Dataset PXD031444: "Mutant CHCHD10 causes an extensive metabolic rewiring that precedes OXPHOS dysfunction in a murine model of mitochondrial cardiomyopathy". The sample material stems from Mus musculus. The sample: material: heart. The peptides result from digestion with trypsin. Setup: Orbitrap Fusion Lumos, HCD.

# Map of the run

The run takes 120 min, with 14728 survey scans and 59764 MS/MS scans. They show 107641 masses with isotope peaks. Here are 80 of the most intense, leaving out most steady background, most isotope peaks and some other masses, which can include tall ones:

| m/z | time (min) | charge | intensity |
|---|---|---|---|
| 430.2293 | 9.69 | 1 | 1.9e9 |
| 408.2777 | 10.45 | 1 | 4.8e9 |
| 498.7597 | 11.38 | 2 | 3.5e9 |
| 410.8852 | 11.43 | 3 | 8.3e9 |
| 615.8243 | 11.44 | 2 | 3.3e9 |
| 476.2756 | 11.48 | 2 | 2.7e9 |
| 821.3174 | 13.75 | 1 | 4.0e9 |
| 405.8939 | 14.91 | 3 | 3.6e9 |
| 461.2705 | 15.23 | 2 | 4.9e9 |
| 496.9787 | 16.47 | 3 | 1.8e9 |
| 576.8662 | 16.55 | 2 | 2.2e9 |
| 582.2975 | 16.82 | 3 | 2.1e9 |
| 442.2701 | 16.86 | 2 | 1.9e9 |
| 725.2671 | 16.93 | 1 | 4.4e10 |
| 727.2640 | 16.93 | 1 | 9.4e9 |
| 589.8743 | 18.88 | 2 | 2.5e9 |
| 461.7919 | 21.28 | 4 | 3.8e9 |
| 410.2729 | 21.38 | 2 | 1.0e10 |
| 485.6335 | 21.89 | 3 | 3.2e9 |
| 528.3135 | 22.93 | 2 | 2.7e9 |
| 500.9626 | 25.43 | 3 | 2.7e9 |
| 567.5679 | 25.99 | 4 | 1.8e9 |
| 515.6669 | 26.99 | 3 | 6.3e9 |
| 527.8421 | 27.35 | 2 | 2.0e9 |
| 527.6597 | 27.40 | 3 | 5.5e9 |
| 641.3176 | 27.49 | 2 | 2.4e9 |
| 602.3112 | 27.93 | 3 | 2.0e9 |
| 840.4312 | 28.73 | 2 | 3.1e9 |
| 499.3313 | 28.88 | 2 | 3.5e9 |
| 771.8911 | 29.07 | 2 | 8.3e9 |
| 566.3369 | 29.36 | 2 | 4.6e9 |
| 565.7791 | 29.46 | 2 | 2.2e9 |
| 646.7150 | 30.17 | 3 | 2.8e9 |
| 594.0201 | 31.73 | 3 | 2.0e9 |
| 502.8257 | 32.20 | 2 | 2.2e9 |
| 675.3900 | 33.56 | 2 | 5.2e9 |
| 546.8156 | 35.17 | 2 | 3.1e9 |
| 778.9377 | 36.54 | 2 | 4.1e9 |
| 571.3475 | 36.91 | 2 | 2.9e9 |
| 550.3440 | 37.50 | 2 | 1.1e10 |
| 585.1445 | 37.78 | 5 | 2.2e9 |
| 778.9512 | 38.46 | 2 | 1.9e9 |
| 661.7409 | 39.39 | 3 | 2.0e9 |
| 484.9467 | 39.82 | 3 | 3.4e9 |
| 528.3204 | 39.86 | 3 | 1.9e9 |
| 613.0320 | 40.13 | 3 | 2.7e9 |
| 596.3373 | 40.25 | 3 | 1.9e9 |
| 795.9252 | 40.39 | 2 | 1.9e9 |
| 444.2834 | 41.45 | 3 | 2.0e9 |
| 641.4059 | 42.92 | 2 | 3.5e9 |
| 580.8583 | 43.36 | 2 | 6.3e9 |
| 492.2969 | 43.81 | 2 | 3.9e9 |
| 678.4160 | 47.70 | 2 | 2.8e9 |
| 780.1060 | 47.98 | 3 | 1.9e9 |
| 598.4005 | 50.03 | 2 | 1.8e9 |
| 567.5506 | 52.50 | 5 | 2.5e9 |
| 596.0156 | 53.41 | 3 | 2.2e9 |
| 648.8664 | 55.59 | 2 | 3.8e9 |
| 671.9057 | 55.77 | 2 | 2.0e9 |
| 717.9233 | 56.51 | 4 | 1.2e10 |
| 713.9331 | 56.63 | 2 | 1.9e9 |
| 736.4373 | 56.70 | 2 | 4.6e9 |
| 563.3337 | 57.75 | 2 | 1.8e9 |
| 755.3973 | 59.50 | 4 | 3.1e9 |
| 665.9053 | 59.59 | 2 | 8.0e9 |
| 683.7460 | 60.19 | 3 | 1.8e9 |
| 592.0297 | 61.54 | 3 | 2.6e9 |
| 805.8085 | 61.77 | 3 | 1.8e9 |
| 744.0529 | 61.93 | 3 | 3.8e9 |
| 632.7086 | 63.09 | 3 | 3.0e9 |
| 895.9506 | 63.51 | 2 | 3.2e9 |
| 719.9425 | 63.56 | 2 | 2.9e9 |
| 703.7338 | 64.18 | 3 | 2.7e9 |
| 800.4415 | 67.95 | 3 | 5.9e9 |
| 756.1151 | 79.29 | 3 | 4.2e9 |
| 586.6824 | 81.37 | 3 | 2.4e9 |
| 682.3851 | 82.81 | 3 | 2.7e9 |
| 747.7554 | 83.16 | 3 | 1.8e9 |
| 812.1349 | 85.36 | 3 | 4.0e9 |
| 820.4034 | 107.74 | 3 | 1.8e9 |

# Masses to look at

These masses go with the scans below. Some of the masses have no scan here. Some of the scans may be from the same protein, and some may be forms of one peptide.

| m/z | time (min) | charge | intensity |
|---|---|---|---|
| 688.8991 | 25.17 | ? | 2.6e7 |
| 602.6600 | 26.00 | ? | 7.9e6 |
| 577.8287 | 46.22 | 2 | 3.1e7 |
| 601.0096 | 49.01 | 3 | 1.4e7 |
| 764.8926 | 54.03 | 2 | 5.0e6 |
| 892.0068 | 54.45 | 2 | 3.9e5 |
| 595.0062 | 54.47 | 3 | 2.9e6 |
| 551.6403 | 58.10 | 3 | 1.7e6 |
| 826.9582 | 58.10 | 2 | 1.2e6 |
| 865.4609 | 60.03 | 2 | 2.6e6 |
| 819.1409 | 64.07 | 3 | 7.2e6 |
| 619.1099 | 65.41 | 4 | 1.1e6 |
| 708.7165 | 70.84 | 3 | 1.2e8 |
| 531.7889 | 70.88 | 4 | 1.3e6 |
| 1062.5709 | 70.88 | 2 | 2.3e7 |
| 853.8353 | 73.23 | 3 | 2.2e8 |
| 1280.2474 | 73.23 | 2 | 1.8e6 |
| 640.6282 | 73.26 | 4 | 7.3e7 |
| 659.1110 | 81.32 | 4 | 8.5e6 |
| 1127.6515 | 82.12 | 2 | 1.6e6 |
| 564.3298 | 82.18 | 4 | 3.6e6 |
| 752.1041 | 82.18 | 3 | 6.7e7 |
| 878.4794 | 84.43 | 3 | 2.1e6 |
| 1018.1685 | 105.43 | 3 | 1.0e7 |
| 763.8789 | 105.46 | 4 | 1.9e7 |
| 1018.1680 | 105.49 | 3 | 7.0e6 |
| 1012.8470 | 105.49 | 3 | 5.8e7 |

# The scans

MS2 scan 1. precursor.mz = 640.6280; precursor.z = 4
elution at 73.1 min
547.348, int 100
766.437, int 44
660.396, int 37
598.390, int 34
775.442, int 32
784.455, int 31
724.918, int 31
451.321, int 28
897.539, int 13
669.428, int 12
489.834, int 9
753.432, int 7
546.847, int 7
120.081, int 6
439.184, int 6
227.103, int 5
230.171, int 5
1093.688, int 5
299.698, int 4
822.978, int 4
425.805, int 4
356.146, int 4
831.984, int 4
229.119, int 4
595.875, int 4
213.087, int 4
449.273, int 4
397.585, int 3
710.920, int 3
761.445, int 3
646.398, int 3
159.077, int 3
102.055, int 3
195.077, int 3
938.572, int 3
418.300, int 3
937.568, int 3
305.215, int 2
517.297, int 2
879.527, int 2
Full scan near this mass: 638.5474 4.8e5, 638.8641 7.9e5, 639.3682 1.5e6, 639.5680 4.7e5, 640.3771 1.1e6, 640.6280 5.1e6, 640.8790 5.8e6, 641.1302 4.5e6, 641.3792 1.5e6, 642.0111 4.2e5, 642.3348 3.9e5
Annotation: 451.321 is y1; 598.390 is y2; 299.698 is y2 2+; 669.428 is y3; 784.455 is y4; 897.539 is y5; 449.273 is y5 2+; 418.300 is b1; 425.805 is b2 2+; 489.834 is b4 2+; 1093.688 is b5; 547.348 is b5 2+; 595.875 is b6 2+; 660.396 is b7 2+; 724.918 is b8 2+; 775.442 is b9 2+; 831.984 is b10 2+; 766.437 is b9-H2O 2+; 822.978 is b10-H2O 2+; 879.527 is b11-H2O 2+; 213.087 is DP internal; 227.103 is PE internal; 229.119 is LN(deam) internal; 356.146 is PEE internal; 102.055 is immonium E; 120.081 is immonium F; 305.215 is whole tag
Suggested sequence: (tmtpro)-LK(tmtpro)GADPEETILN(deam)AFK(tmtpro) (near certain, 99%)

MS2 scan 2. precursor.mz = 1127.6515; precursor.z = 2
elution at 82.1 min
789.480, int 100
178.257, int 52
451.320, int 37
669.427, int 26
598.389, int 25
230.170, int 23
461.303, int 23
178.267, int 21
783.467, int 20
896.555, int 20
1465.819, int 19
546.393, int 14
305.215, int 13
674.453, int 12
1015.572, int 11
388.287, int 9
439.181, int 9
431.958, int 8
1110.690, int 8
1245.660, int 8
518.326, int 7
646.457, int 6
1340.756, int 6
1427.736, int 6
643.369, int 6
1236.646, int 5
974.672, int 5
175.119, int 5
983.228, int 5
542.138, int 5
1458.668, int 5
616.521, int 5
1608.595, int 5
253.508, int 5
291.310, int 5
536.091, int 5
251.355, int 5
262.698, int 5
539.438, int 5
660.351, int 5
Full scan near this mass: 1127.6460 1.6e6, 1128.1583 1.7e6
Against scan 1, this peptide measures about 305.19 Da lighter. The peaks in common include scan 1's y1, y2 and y3.
Annotation: 451.320 is y1; 598.389 is y2; 669.427 is y3; 783.467 is y4; 896.555 is y5; 1110.690 is y7; 1465.819 is y10; 546.393 is b2; 674.453 is b4; 789.480 is b5; 1015.572 is b7; 1245.660 is b9; 1340.756 is b10-H2O; 646.457 is a4; 305.215 is whole tag
Suggested sequence: LK(tmtpro)GADPEETILNAFK(tmtpro) (near certain, 99%)

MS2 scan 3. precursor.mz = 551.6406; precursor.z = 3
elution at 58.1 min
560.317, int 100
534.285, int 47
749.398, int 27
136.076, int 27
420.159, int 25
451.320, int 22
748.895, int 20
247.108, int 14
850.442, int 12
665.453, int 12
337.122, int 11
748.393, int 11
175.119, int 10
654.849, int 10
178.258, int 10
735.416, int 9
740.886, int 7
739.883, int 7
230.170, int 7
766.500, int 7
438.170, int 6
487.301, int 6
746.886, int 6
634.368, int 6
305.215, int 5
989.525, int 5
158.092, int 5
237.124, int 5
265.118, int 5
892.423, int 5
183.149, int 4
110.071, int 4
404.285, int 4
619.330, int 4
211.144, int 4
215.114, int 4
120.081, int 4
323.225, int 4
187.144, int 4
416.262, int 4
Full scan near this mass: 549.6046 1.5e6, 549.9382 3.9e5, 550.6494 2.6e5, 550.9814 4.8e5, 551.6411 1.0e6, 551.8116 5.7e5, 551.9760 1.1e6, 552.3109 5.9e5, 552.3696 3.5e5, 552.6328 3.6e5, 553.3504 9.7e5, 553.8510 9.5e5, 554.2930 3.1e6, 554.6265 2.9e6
Annotation: 175.119 is y1; 416.262 is y4; 487.301 is y5; 634.368 is y6; 735.416 is y7; 850.442 is y8; 560.317 is y10 2+; 534.285 is b2; 619.330 is b8 2+; 654.849 is b9 2+; 158.092 is y1-NH3; 215.114 is y2-NH3; 989.525 is y9-NH3; 120.081 is immonium F; 305.215 is whole tag
Suggested sequence: (tmtpro)-NDLRDTFAALGR (near certain, 99%)

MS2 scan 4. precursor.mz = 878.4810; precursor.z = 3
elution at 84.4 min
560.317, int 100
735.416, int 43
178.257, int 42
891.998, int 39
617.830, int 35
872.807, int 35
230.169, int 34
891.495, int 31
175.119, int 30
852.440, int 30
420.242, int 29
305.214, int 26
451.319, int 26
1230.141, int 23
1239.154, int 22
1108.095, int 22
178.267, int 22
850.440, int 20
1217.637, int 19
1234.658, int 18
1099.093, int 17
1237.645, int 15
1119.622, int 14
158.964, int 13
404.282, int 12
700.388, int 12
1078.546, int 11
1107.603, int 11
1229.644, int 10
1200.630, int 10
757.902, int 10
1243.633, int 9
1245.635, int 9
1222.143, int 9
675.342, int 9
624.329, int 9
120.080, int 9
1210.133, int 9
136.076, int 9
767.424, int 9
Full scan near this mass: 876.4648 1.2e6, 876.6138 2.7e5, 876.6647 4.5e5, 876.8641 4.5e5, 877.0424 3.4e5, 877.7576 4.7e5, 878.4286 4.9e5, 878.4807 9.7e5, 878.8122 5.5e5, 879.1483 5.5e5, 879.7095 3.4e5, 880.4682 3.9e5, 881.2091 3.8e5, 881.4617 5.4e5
Against scan 3, this peptide measures about 980.52 Da heavier. The peaks in common include that scan's y1, y7, y8 and y10 2+.
Annotation: 175.119 is y1; 735.416 is y7; 850.440 is y8; 1119.622 is y10; 560.317 is y10 2+; 1234.658 is y11; 617.830 is y11 2+; 675.342 is y12 2+; 891.495 is y13 2+; 1107.603 is y17 2+; 420.242 is b1; 624.329 is b3; 852.440 is b5; 700.388 is b7 2+; 757.902 is b8 2+; 1230.141 is b17 2+; 1217.637 is y11-NH3; 1099.093 is y17-NH3 2+; 872.807 is precursor-NH3 3+; 120.080 is immonium F; 305.214 is whole tag; 891.998 is y13 2+ M+1; 1108.095 is y17 2+ M+1
Suggested sequence: (tmtpro)-DGFIDK(tmtpro)N(deam)DLRDTFAALGR (near certain, 99%)

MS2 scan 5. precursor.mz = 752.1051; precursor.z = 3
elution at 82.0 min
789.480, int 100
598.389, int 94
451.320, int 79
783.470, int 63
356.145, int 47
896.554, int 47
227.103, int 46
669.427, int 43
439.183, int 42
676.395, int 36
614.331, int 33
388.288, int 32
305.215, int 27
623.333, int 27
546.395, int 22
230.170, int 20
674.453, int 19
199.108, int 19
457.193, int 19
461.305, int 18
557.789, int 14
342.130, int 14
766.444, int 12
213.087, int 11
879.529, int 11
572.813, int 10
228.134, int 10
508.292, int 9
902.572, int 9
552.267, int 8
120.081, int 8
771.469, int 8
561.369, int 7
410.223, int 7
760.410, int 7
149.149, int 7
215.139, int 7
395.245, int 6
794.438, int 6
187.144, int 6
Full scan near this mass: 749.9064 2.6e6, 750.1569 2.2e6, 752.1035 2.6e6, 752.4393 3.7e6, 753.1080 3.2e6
The same neutral mass as scan 2, at another charge and at about the same time. The peaks in common include scan 2's b2, b4, b5, y1, y2, y3, y4 and y5.
Annotation: 451.320 is y1; 598.389 is y2; 669.427 is y3; 783.470 is y4; 896.554 is y5; 546.395 is b2; 674.453 is b4; 789.480 is b5; 395.245 is b5 2+; 508.292 is b7 2+; 572.813 is b8 2+; 623.333 is b9 2+; 766.444 is y4-NH3; 879.529 is y5-NH3; 771.469 is b5-H2O; 614.331 is b9-H2O 2+; 187.144 is TI-CO internal; 199.108 is PE-CO internal; 213.087 is DP internal; 215.139 is TI internal; 227.103 is PE internal; 228.134 is LN internal; 342.130 is DPE internal; 356.145 is PEE internal; 457.193 is PEET internal; 561.369 is K(tmtpro)GA internal; 676.395 is K(tmtpro)GAD internal; 120.081 is immonium F; 305.215 is whole tag
Suggested sequence: LK(tmtpro)GADPEETILNAFK(tmtpro) (near certain, 99%)

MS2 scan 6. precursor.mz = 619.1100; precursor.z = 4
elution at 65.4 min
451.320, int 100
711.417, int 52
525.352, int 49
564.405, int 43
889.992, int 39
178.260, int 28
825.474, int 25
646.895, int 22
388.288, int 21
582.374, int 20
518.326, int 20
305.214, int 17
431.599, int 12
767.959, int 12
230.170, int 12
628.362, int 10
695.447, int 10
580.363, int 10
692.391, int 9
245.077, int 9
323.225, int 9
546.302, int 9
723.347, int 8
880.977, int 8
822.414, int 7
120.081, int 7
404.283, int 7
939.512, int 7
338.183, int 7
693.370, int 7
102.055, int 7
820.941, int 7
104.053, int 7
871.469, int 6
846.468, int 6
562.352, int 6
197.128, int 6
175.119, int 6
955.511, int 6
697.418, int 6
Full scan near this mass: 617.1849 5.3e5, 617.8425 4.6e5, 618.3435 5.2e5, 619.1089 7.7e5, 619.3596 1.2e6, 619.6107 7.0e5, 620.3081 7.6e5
Annotation: 451.320 is y1; 564.405 is y2; 695.447 is y3; 939.512 is y5; 404.283 is b1; 518.326 is b2; 525.352 is b4 2+; 582.374 is b5 2+; 646.895 is b6 2+; 711.417 is b7 2+; 767.959 is b8 2+; 825.474 is b9 2+; 889.992 is b10 2+; 955.511 is b11 2+; 245.077 is DE internal; 102.055 is immonium E; 104.053 is immonium M; 305.214 is whole tag
Suggested sequence: (tmtpro)-VNVK(tmtpro)NEEIDEMIK(tmtpro) (near certain, 99%)

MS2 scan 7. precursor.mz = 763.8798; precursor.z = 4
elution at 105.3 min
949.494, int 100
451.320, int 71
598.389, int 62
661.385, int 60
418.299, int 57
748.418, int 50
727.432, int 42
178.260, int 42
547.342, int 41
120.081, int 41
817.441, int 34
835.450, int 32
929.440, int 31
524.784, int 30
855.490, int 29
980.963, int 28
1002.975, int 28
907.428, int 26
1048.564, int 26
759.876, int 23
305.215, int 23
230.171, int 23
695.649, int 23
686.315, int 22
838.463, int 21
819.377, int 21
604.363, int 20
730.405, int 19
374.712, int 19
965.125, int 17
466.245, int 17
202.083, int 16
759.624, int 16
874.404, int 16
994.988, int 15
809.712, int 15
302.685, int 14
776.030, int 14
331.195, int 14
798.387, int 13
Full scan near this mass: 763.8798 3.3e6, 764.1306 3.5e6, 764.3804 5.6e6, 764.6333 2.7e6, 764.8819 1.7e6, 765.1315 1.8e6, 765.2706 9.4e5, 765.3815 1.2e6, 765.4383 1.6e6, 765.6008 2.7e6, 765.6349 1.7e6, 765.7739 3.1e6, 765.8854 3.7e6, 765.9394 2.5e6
Annotation: 451.320 is y1; 598.389 is y2; 727.432 is y3; 855.490 is y4; 929.440 is y12 2+; 1002.975 is y13 2+; 418.299 is b1; 547.342 is b2; 604.363 is b3; 661.385 is b4; 748.418 is b5; 835.450 is b6; 949.494 is b7; 1048.564 is b8; 838.463 is y4-NH3; 730.405 is b5-H2O; 817.441 is b6-H2O; 759.624 is precursor-NH3 4+; 202.083 is SN internal; 120.081 is immonium F; 305.215 is whole tag; 759.876 is precursor-NH3 4+ M+1
Suggested sequence: (tmtpro)-IEGGSSNVFSMFEQTQIQEFK(tmtpro) with a calcium ion in place of two protons (+37.947 Da) (unlocalised) (very likely, 90%)

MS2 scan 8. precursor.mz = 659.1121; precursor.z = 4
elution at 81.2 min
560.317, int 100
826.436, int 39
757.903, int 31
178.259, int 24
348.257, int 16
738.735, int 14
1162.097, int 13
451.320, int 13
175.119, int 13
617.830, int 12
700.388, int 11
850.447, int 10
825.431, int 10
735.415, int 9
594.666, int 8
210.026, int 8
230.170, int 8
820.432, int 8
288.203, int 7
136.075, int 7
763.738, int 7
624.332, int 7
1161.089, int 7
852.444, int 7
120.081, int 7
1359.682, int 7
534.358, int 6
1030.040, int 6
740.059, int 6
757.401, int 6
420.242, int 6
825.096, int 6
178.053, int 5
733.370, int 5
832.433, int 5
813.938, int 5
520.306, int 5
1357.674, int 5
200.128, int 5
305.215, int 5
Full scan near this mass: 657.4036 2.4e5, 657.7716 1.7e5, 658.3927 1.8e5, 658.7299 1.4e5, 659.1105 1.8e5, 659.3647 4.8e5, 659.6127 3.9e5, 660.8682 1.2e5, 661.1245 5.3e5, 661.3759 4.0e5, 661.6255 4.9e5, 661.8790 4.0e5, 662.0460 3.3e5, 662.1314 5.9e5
The same neutral mass as scan 4, at another charge, but 3 min earlier. The peaks in common include that scan's b5, b7 2+, b8 2+, y1, y7, y8, y10 2+ and y11 2+.
Annotation: 175.119 is y1; 735.415 is y7; 850.447 is y8; 560.317 is y10 2+; 617.830 is y11 2+; 594.666 is y13 3+; 738.735 is y17 3+; 420.242 is b1; 624.332 is b3; 852.444 is b5; 700.388 is b7 2+; 757.903 is b8 2+; 740.059 is b14 3+; 763.738 is b15 3+; 832.433 is y8-H2O; 120.081 is immonium F; 305.215 is whole tag
Suggested sequence: (tmtpro)-DGFIDK(tmtpro)N(deam)DLRDTFAALGR (near certain, 98%)

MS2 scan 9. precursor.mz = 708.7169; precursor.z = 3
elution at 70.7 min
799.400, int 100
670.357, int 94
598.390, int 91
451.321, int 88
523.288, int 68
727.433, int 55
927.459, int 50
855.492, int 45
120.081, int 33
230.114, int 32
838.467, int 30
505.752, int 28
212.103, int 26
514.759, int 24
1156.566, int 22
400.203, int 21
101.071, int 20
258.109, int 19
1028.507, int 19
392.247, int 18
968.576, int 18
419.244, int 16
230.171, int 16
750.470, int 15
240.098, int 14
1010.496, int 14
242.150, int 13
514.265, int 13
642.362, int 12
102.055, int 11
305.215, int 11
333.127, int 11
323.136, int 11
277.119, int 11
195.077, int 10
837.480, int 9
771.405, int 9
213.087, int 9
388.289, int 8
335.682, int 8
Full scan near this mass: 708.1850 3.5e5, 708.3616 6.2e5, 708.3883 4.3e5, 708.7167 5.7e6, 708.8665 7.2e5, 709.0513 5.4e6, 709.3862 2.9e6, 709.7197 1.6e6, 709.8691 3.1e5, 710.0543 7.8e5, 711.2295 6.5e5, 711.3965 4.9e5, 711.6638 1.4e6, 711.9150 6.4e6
Relative to scan 7, the neutral mass is about 928.36 Da lighter. Recurring here: scan 7's y1, y2, y3 and y4.
Annotation: 451.321 is y1; 598.390 is y2; 727.433 is y3; 855.492 is y4; 968.576 is y5; 392.247 is b1; 523.288 is b2; 670.357 is b3; 799.400 is b4; 927.459 is b5; 1028.507 is b6; 1156.566 is b7; 837.480 is y4-H2O; 838.467 is y4-NH3; 419.244 is y4-H2O 2+; 1010.496 is b6-H2O; 642.362 is a3; 771.405 is a4; 212.103 is QT-H2O internal; 230.114 is QT internal; 240.098 is EQ-H2O internal; 242.150 is QI internal; 258.109 is EQ internal; 277.119 is FE internal; 101.071 is immonium Q; 102.055 is immonium E; 120.081 is immonium F; 305.215 is whole tag
Suggested sequence: (tmtpro)-SMFEQTQIQEFK(tmtpro) (near certain, 99%)

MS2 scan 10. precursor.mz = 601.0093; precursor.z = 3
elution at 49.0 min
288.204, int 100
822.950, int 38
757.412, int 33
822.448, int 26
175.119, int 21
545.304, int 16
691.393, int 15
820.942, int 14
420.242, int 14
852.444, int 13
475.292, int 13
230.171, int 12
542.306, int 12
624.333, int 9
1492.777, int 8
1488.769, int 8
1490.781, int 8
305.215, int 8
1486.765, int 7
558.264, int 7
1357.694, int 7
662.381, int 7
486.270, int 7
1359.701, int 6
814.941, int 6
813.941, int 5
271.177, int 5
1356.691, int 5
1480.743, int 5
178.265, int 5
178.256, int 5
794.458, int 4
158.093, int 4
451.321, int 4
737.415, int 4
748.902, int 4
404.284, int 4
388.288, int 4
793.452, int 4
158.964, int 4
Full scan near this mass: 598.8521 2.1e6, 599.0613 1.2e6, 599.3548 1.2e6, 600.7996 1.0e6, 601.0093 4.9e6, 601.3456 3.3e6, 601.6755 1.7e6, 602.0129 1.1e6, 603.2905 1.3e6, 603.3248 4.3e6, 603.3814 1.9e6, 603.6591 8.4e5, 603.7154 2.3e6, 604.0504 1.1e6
Against scan 8, the neutral mass is about 832.41 Da lighter. The peaks in common include scan 8's b1, b3, b5 and y1.
Annotation: 175.119 is y1; 288.204 is y2; 475.292 is y5 2+; 691.393 is y9 2+; 420.242 is b1; 624.333 is b3; 737.415 is b4; 852.444 is b5; 757.412 is b8 2+; 158.093 is y1-NH3; 271.177 is y2-NH3; 748.902 is b8-NH3 2+; 662.381 is DK(tmtpro)N internal; 305.215 is whole tag
Suggested sequence: (tmtpro)-DGFIDK(tmtpro)NDLR (near certain, 99%)

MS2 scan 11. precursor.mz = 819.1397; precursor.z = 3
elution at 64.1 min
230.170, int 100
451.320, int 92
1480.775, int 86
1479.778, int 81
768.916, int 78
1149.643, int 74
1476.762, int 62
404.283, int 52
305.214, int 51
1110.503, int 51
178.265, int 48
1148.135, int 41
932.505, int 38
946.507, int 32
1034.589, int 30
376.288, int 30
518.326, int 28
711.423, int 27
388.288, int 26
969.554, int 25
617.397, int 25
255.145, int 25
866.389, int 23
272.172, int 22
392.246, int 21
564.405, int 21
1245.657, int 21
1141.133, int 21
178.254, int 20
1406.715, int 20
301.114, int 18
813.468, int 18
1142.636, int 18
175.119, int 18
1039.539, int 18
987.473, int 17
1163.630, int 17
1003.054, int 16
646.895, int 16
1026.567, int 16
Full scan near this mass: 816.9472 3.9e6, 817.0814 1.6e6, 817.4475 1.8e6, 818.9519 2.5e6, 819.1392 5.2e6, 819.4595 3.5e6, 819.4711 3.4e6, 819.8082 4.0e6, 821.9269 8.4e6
Relative to scan 6, this peptide measures about 18.01 Da lighter. The peaks in common include that scan's b1, b2, b6 2+, b7 2+, y1 and y2. Shifted by that mass, divided by the ion's charge: that scan's b11 2+ to 946.507.
Annotation: 451.320 is y1; 564.405 is y2; 1034.589 is y6; 1163.630 is y7; 1406.715 is y9; 969.554 is y11 2+; 1026.567 is y12 2+; 404.283 is b1; 518.326 is b2; 617.397 is b3; 646.895 is b6 2+; 711.423 is b7 2+; 946.507 is b11 2+; 1003.054 is b12 2+; 376.288 is a1; 813.468 is precursor-NH3 3+; 305.214 is whole tag
Suggested sequence: (tmtpro)-VNVK(tmtpro)NEEID(-h2o)EMIK(tmtpro) (toss-up, 50%) / (tmtpro)-VNVK(tmtpro)NEEIDE(-h2o)MIK(tmtpro) (long shot, 30%)

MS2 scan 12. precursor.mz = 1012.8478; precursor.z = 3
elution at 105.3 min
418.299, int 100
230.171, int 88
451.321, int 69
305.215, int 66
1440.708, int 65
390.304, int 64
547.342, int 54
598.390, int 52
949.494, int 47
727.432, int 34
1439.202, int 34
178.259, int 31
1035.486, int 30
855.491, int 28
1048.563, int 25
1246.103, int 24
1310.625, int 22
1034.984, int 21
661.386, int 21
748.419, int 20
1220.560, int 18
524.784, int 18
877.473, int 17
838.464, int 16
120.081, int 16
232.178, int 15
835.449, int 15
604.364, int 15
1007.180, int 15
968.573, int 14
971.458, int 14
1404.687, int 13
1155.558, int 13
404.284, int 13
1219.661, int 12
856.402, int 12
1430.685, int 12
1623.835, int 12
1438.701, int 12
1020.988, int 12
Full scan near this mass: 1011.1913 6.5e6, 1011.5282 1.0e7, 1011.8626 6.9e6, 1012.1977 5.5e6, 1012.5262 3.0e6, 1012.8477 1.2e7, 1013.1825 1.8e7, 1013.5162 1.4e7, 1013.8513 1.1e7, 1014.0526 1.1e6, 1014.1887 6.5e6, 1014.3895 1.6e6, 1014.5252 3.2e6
Against scan 7, this peptide measures about 15.97 Da lighter. Shared peaks include scan 7's b5, b6, b7, b8, y1, y2, y3 and y4.
Annotation: 451.321 is y1; 598.390 is y2; 727.432 is y3; 855.491 is y4; 968.573 is y5; 1623.835 is y10; 418.299 is b1; 547.342 is b2; 604.364 is b3; 661.386 is b4; 748.419 is b5; 835.449 is b6; 949.494 is b7; 1048.563 is b8; 838.464 is y4-NH3; 390.304 is a1; 1007.180 is precursor-NH3 3+; 120.081 is immonium F; 305.215 is whole tag
Suggested sequence: (tmtpro)-IEGGSSNVFSMFEQTQIQEFK(tmtpro) and a sodium ion in place of a proton (+21.982 Da), position not fixed by the fragments (very likely, 90%)

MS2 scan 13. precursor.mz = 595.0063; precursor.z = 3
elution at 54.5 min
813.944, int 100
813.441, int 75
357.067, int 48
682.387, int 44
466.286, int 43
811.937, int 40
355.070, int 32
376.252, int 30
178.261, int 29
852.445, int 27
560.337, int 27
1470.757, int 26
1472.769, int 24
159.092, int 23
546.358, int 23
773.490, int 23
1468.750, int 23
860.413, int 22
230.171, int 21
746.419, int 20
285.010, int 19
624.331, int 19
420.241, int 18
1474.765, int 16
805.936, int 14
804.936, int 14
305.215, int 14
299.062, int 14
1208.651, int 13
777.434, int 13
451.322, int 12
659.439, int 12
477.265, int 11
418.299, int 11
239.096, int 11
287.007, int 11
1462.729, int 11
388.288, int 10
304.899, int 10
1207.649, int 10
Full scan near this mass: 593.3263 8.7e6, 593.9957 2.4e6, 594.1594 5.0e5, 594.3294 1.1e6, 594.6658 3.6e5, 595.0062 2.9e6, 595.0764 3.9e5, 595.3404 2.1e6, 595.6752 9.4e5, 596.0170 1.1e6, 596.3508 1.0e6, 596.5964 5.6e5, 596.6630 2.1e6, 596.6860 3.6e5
Relative to scan 10, the neutral mass is about 18.01 Da lighter. The peaks in common include scan 10's b1, b3 and b5. Moved by the same mass, divided by the ion's charge: scan 10's y5 2+ to 466.286, y9 2+ to 682.387.
Annotation: 466.286 is y5 2+; 682.387 is y9 2+; 420.241 is b1; 477.265 is b2; 624.331 is b3; 852.445 is b5; 305.215 is whole tag
Suggested sequence: (tmtpro)-DGFIDK(tmtpro)ND(-h2o)LR (very likely, 85%)

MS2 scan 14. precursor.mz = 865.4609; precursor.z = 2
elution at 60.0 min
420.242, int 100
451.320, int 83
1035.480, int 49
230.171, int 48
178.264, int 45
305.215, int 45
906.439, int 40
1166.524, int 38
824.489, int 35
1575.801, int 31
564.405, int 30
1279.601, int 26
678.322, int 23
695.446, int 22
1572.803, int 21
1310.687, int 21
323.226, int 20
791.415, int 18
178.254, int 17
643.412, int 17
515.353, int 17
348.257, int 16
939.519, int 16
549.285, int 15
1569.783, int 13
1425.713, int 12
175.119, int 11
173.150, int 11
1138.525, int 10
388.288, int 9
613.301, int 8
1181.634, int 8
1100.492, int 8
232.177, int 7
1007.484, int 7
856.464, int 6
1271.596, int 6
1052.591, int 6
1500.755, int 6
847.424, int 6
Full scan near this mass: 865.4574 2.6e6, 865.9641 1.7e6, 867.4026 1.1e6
Compared with scan 6, this peptide measures about 743.50 Da lighter. Recurring here: that scan's y1, y2, y3 and y5.
Annotation: 451.320 is y1; 564.405 is y2; 695.446 is y3; 824.489 is y4; 939.519 is y5; 1052.591 is y6; 1181.634 is y7; 1310.687 is y8; 420.242 is b1; 549.285 is b2; 678.322 is b3; 791.415 is b4; 906.439 is b5; 1035.480 is b6; 1166.524 is b7; 1279.601 is b8; 1007.484 is a6; 1138.525 is a7; 856.464 is precursor-H2O 2+; 305.215 is whole tag
Suggested sequence: (tmtpro)-N(deam)EEIDEMIK(tmtpro) (near certain, 99%)

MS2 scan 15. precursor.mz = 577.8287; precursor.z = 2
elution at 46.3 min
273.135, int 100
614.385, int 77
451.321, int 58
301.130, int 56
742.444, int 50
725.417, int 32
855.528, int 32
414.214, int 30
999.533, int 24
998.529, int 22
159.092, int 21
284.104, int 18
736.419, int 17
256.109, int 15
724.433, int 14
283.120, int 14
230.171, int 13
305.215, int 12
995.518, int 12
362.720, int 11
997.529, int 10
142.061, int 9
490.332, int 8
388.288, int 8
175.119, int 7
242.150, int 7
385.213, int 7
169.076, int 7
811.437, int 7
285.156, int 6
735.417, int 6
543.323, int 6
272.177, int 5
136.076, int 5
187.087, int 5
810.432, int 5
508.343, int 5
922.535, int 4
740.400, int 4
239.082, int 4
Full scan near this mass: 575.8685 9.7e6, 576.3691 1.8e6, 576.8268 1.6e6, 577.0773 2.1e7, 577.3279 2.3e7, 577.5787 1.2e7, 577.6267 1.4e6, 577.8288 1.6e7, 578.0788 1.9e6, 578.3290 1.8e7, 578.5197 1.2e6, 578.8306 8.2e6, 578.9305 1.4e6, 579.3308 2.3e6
Annotation: 175.119 is y1; 735.417 is y7; 810.432 is b5; 305.215 is whole tag
Suggested sequence: (tmtpro)-DTFAALGR (very likely, 90%)

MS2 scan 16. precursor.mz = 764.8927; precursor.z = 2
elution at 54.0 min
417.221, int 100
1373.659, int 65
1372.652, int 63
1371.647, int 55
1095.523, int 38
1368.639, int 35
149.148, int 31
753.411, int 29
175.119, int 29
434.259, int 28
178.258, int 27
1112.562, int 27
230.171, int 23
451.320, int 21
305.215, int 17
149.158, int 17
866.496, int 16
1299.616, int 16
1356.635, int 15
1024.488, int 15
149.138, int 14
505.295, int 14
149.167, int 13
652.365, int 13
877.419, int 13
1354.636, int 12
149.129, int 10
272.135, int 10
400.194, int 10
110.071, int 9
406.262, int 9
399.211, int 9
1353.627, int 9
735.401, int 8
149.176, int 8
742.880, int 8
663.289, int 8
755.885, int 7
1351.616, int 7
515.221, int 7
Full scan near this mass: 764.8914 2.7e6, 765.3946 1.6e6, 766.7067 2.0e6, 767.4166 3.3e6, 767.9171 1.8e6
Annotation: 175.119 is y1; 417.221 is y3; 663.289 is y5; 877.419 is y7; 1024.488 is y8; 1095.523 is y9; 434.259 is b1; 505.295 is b2; 652.365 is b3; 753.411 is b4; 866.496 is b5; 1112.562 is b7; 272.135 is y2-NH3; 399.211 is y3-H2O; 400.194 is y3-NH3; 515.221 is y4-NH3; 735.401 is b4-H2O; 406.262 is a1; 755.885 is precursor-H2O 2+; 305.215 is whole tag
Suggested sequence: (tmtpro)-EAFTIMDQNR (near certain, 99%)

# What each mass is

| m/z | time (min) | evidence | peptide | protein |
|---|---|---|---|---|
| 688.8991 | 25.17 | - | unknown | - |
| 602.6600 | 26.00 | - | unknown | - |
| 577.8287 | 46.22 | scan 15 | (tmtpro)-DTFAALGR | Myl2 (or a close relative) |
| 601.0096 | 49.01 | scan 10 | (tmtpro)-DGFIDK(tmtpro)NDLR | Myl2 |
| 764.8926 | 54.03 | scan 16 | (tmtpro)-EAFTIMDQNR | Myl2 (or a close relative) |
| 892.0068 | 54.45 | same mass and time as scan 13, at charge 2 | (tmtpro)-DGFIDK(tmtpro)ND(-h2o)LR | Myl2 |
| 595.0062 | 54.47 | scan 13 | (tmtpro)-DGFIDK(tmtpro)ND(-h2o)LR | Myl2 |
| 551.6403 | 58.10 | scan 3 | (tmtpro)-NDLRDTFAALGR | Myl2 |
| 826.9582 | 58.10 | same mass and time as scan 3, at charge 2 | (tmtpro)-NDLRDTFAALGR | Myl2 |
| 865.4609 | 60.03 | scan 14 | (tmtpro)-N(deam)EEIDEMIK(tmtpro) | Myl2 |
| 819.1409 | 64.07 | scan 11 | (tmtpro)-VNVK(tmtpro)NEEID(-h2o)EMIK(tmtpro) (site uncertain) | Myl2 |
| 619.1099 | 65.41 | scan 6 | (tmtpro)-VNVK(tmtpro)NEEIDEMIK(tmtpro) | Myl2 |
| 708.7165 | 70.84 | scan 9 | (tmtpro)-SMFEQTQIQEFK(tmtpro) | Myl2 |
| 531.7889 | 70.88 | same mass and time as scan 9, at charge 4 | (tmtpro)-SMFEQTQIQEFK(tmtpro) | Myl2 |
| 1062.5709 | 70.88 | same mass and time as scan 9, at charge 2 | (tmtpro)-SMFEQTQIQEFK(tmtpro) | Myl2 |
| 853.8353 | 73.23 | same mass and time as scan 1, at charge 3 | (tmtpro)-LK(tmtpro)GADPEETILN(deam)AFK(tmtpro) | Myl2 |
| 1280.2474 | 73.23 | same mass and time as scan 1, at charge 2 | (tmtpro)-LK(tmtpro)GADPEETILN(deam)AFK(tmtpro) | Myl2 |
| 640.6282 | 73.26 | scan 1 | (tmtpro)-LK(tmtpro)GADPEETILN(deam)AFK(tmtpro) | Myl2 |
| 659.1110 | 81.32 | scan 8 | (tmtpro)-DGFIDK(tmtpro)N(deam)DLRDTFAALGR | Myl2 |
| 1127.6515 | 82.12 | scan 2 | LK(tmtpro)GADPEETILNAFK(tmtpro) | Myl2 |
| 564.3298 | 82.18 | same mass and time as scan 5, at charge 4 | LK(tmtpro)GADPEETILNAFK(tmtpro) | Myl2 |
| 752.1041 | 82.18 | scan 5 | LK(tmtpro)GADPEETILNAFK(tmtpro) | Myl2 |
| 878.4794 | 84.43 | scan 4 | (tmtpro)-DGFIDK(tmtpro)N(deam)DLRDTFAALGR | Myl2 |
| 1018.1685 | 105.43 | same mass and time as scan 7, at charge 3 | (tmtpro)-IEGGSSNVFSMFEQTQIQEFK(tmtpro) and a calcium ion in place of two protons (+37.947 Da), position not fixed by the fragments | Myl2 |
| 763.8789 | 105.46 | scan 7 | (tmtpro)-IEGGSSNVFSMFEQTQIQEFK(tmtpro) with a calcium ion in place of two protons (+37.947 Da) (unlocalised) | Myl2 |
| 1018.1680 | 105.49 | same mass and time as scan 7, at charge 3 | (tmtpro)-IEGGSSNVFSMFEQTQIQEFK(tmtpro) with a calcium ion in place of two protons (+37.947 Da); the site is not settled | Myl2 |
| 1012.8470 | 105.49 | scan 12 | (tmtpro)-IEGGSSNVFSMFEQTQIQEFK(tmtpro) with a sodium ion in place of a proton (+21.982 Da) (unlocalised) | Myl2 |

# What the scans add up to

- Scans 1, 2, 3, 4, 5, 6, 7, 8, 9, 10, 11, 12, 13, 14, 15 and 16: 10 peptides of Myosin regulatory light chain 2, ventricular/cardiac muscle isoform (Myl2, P51667). These scans cover residues 10-71 and 90-104 of its 166 residues. 2 of the peptides could also come from a close relative.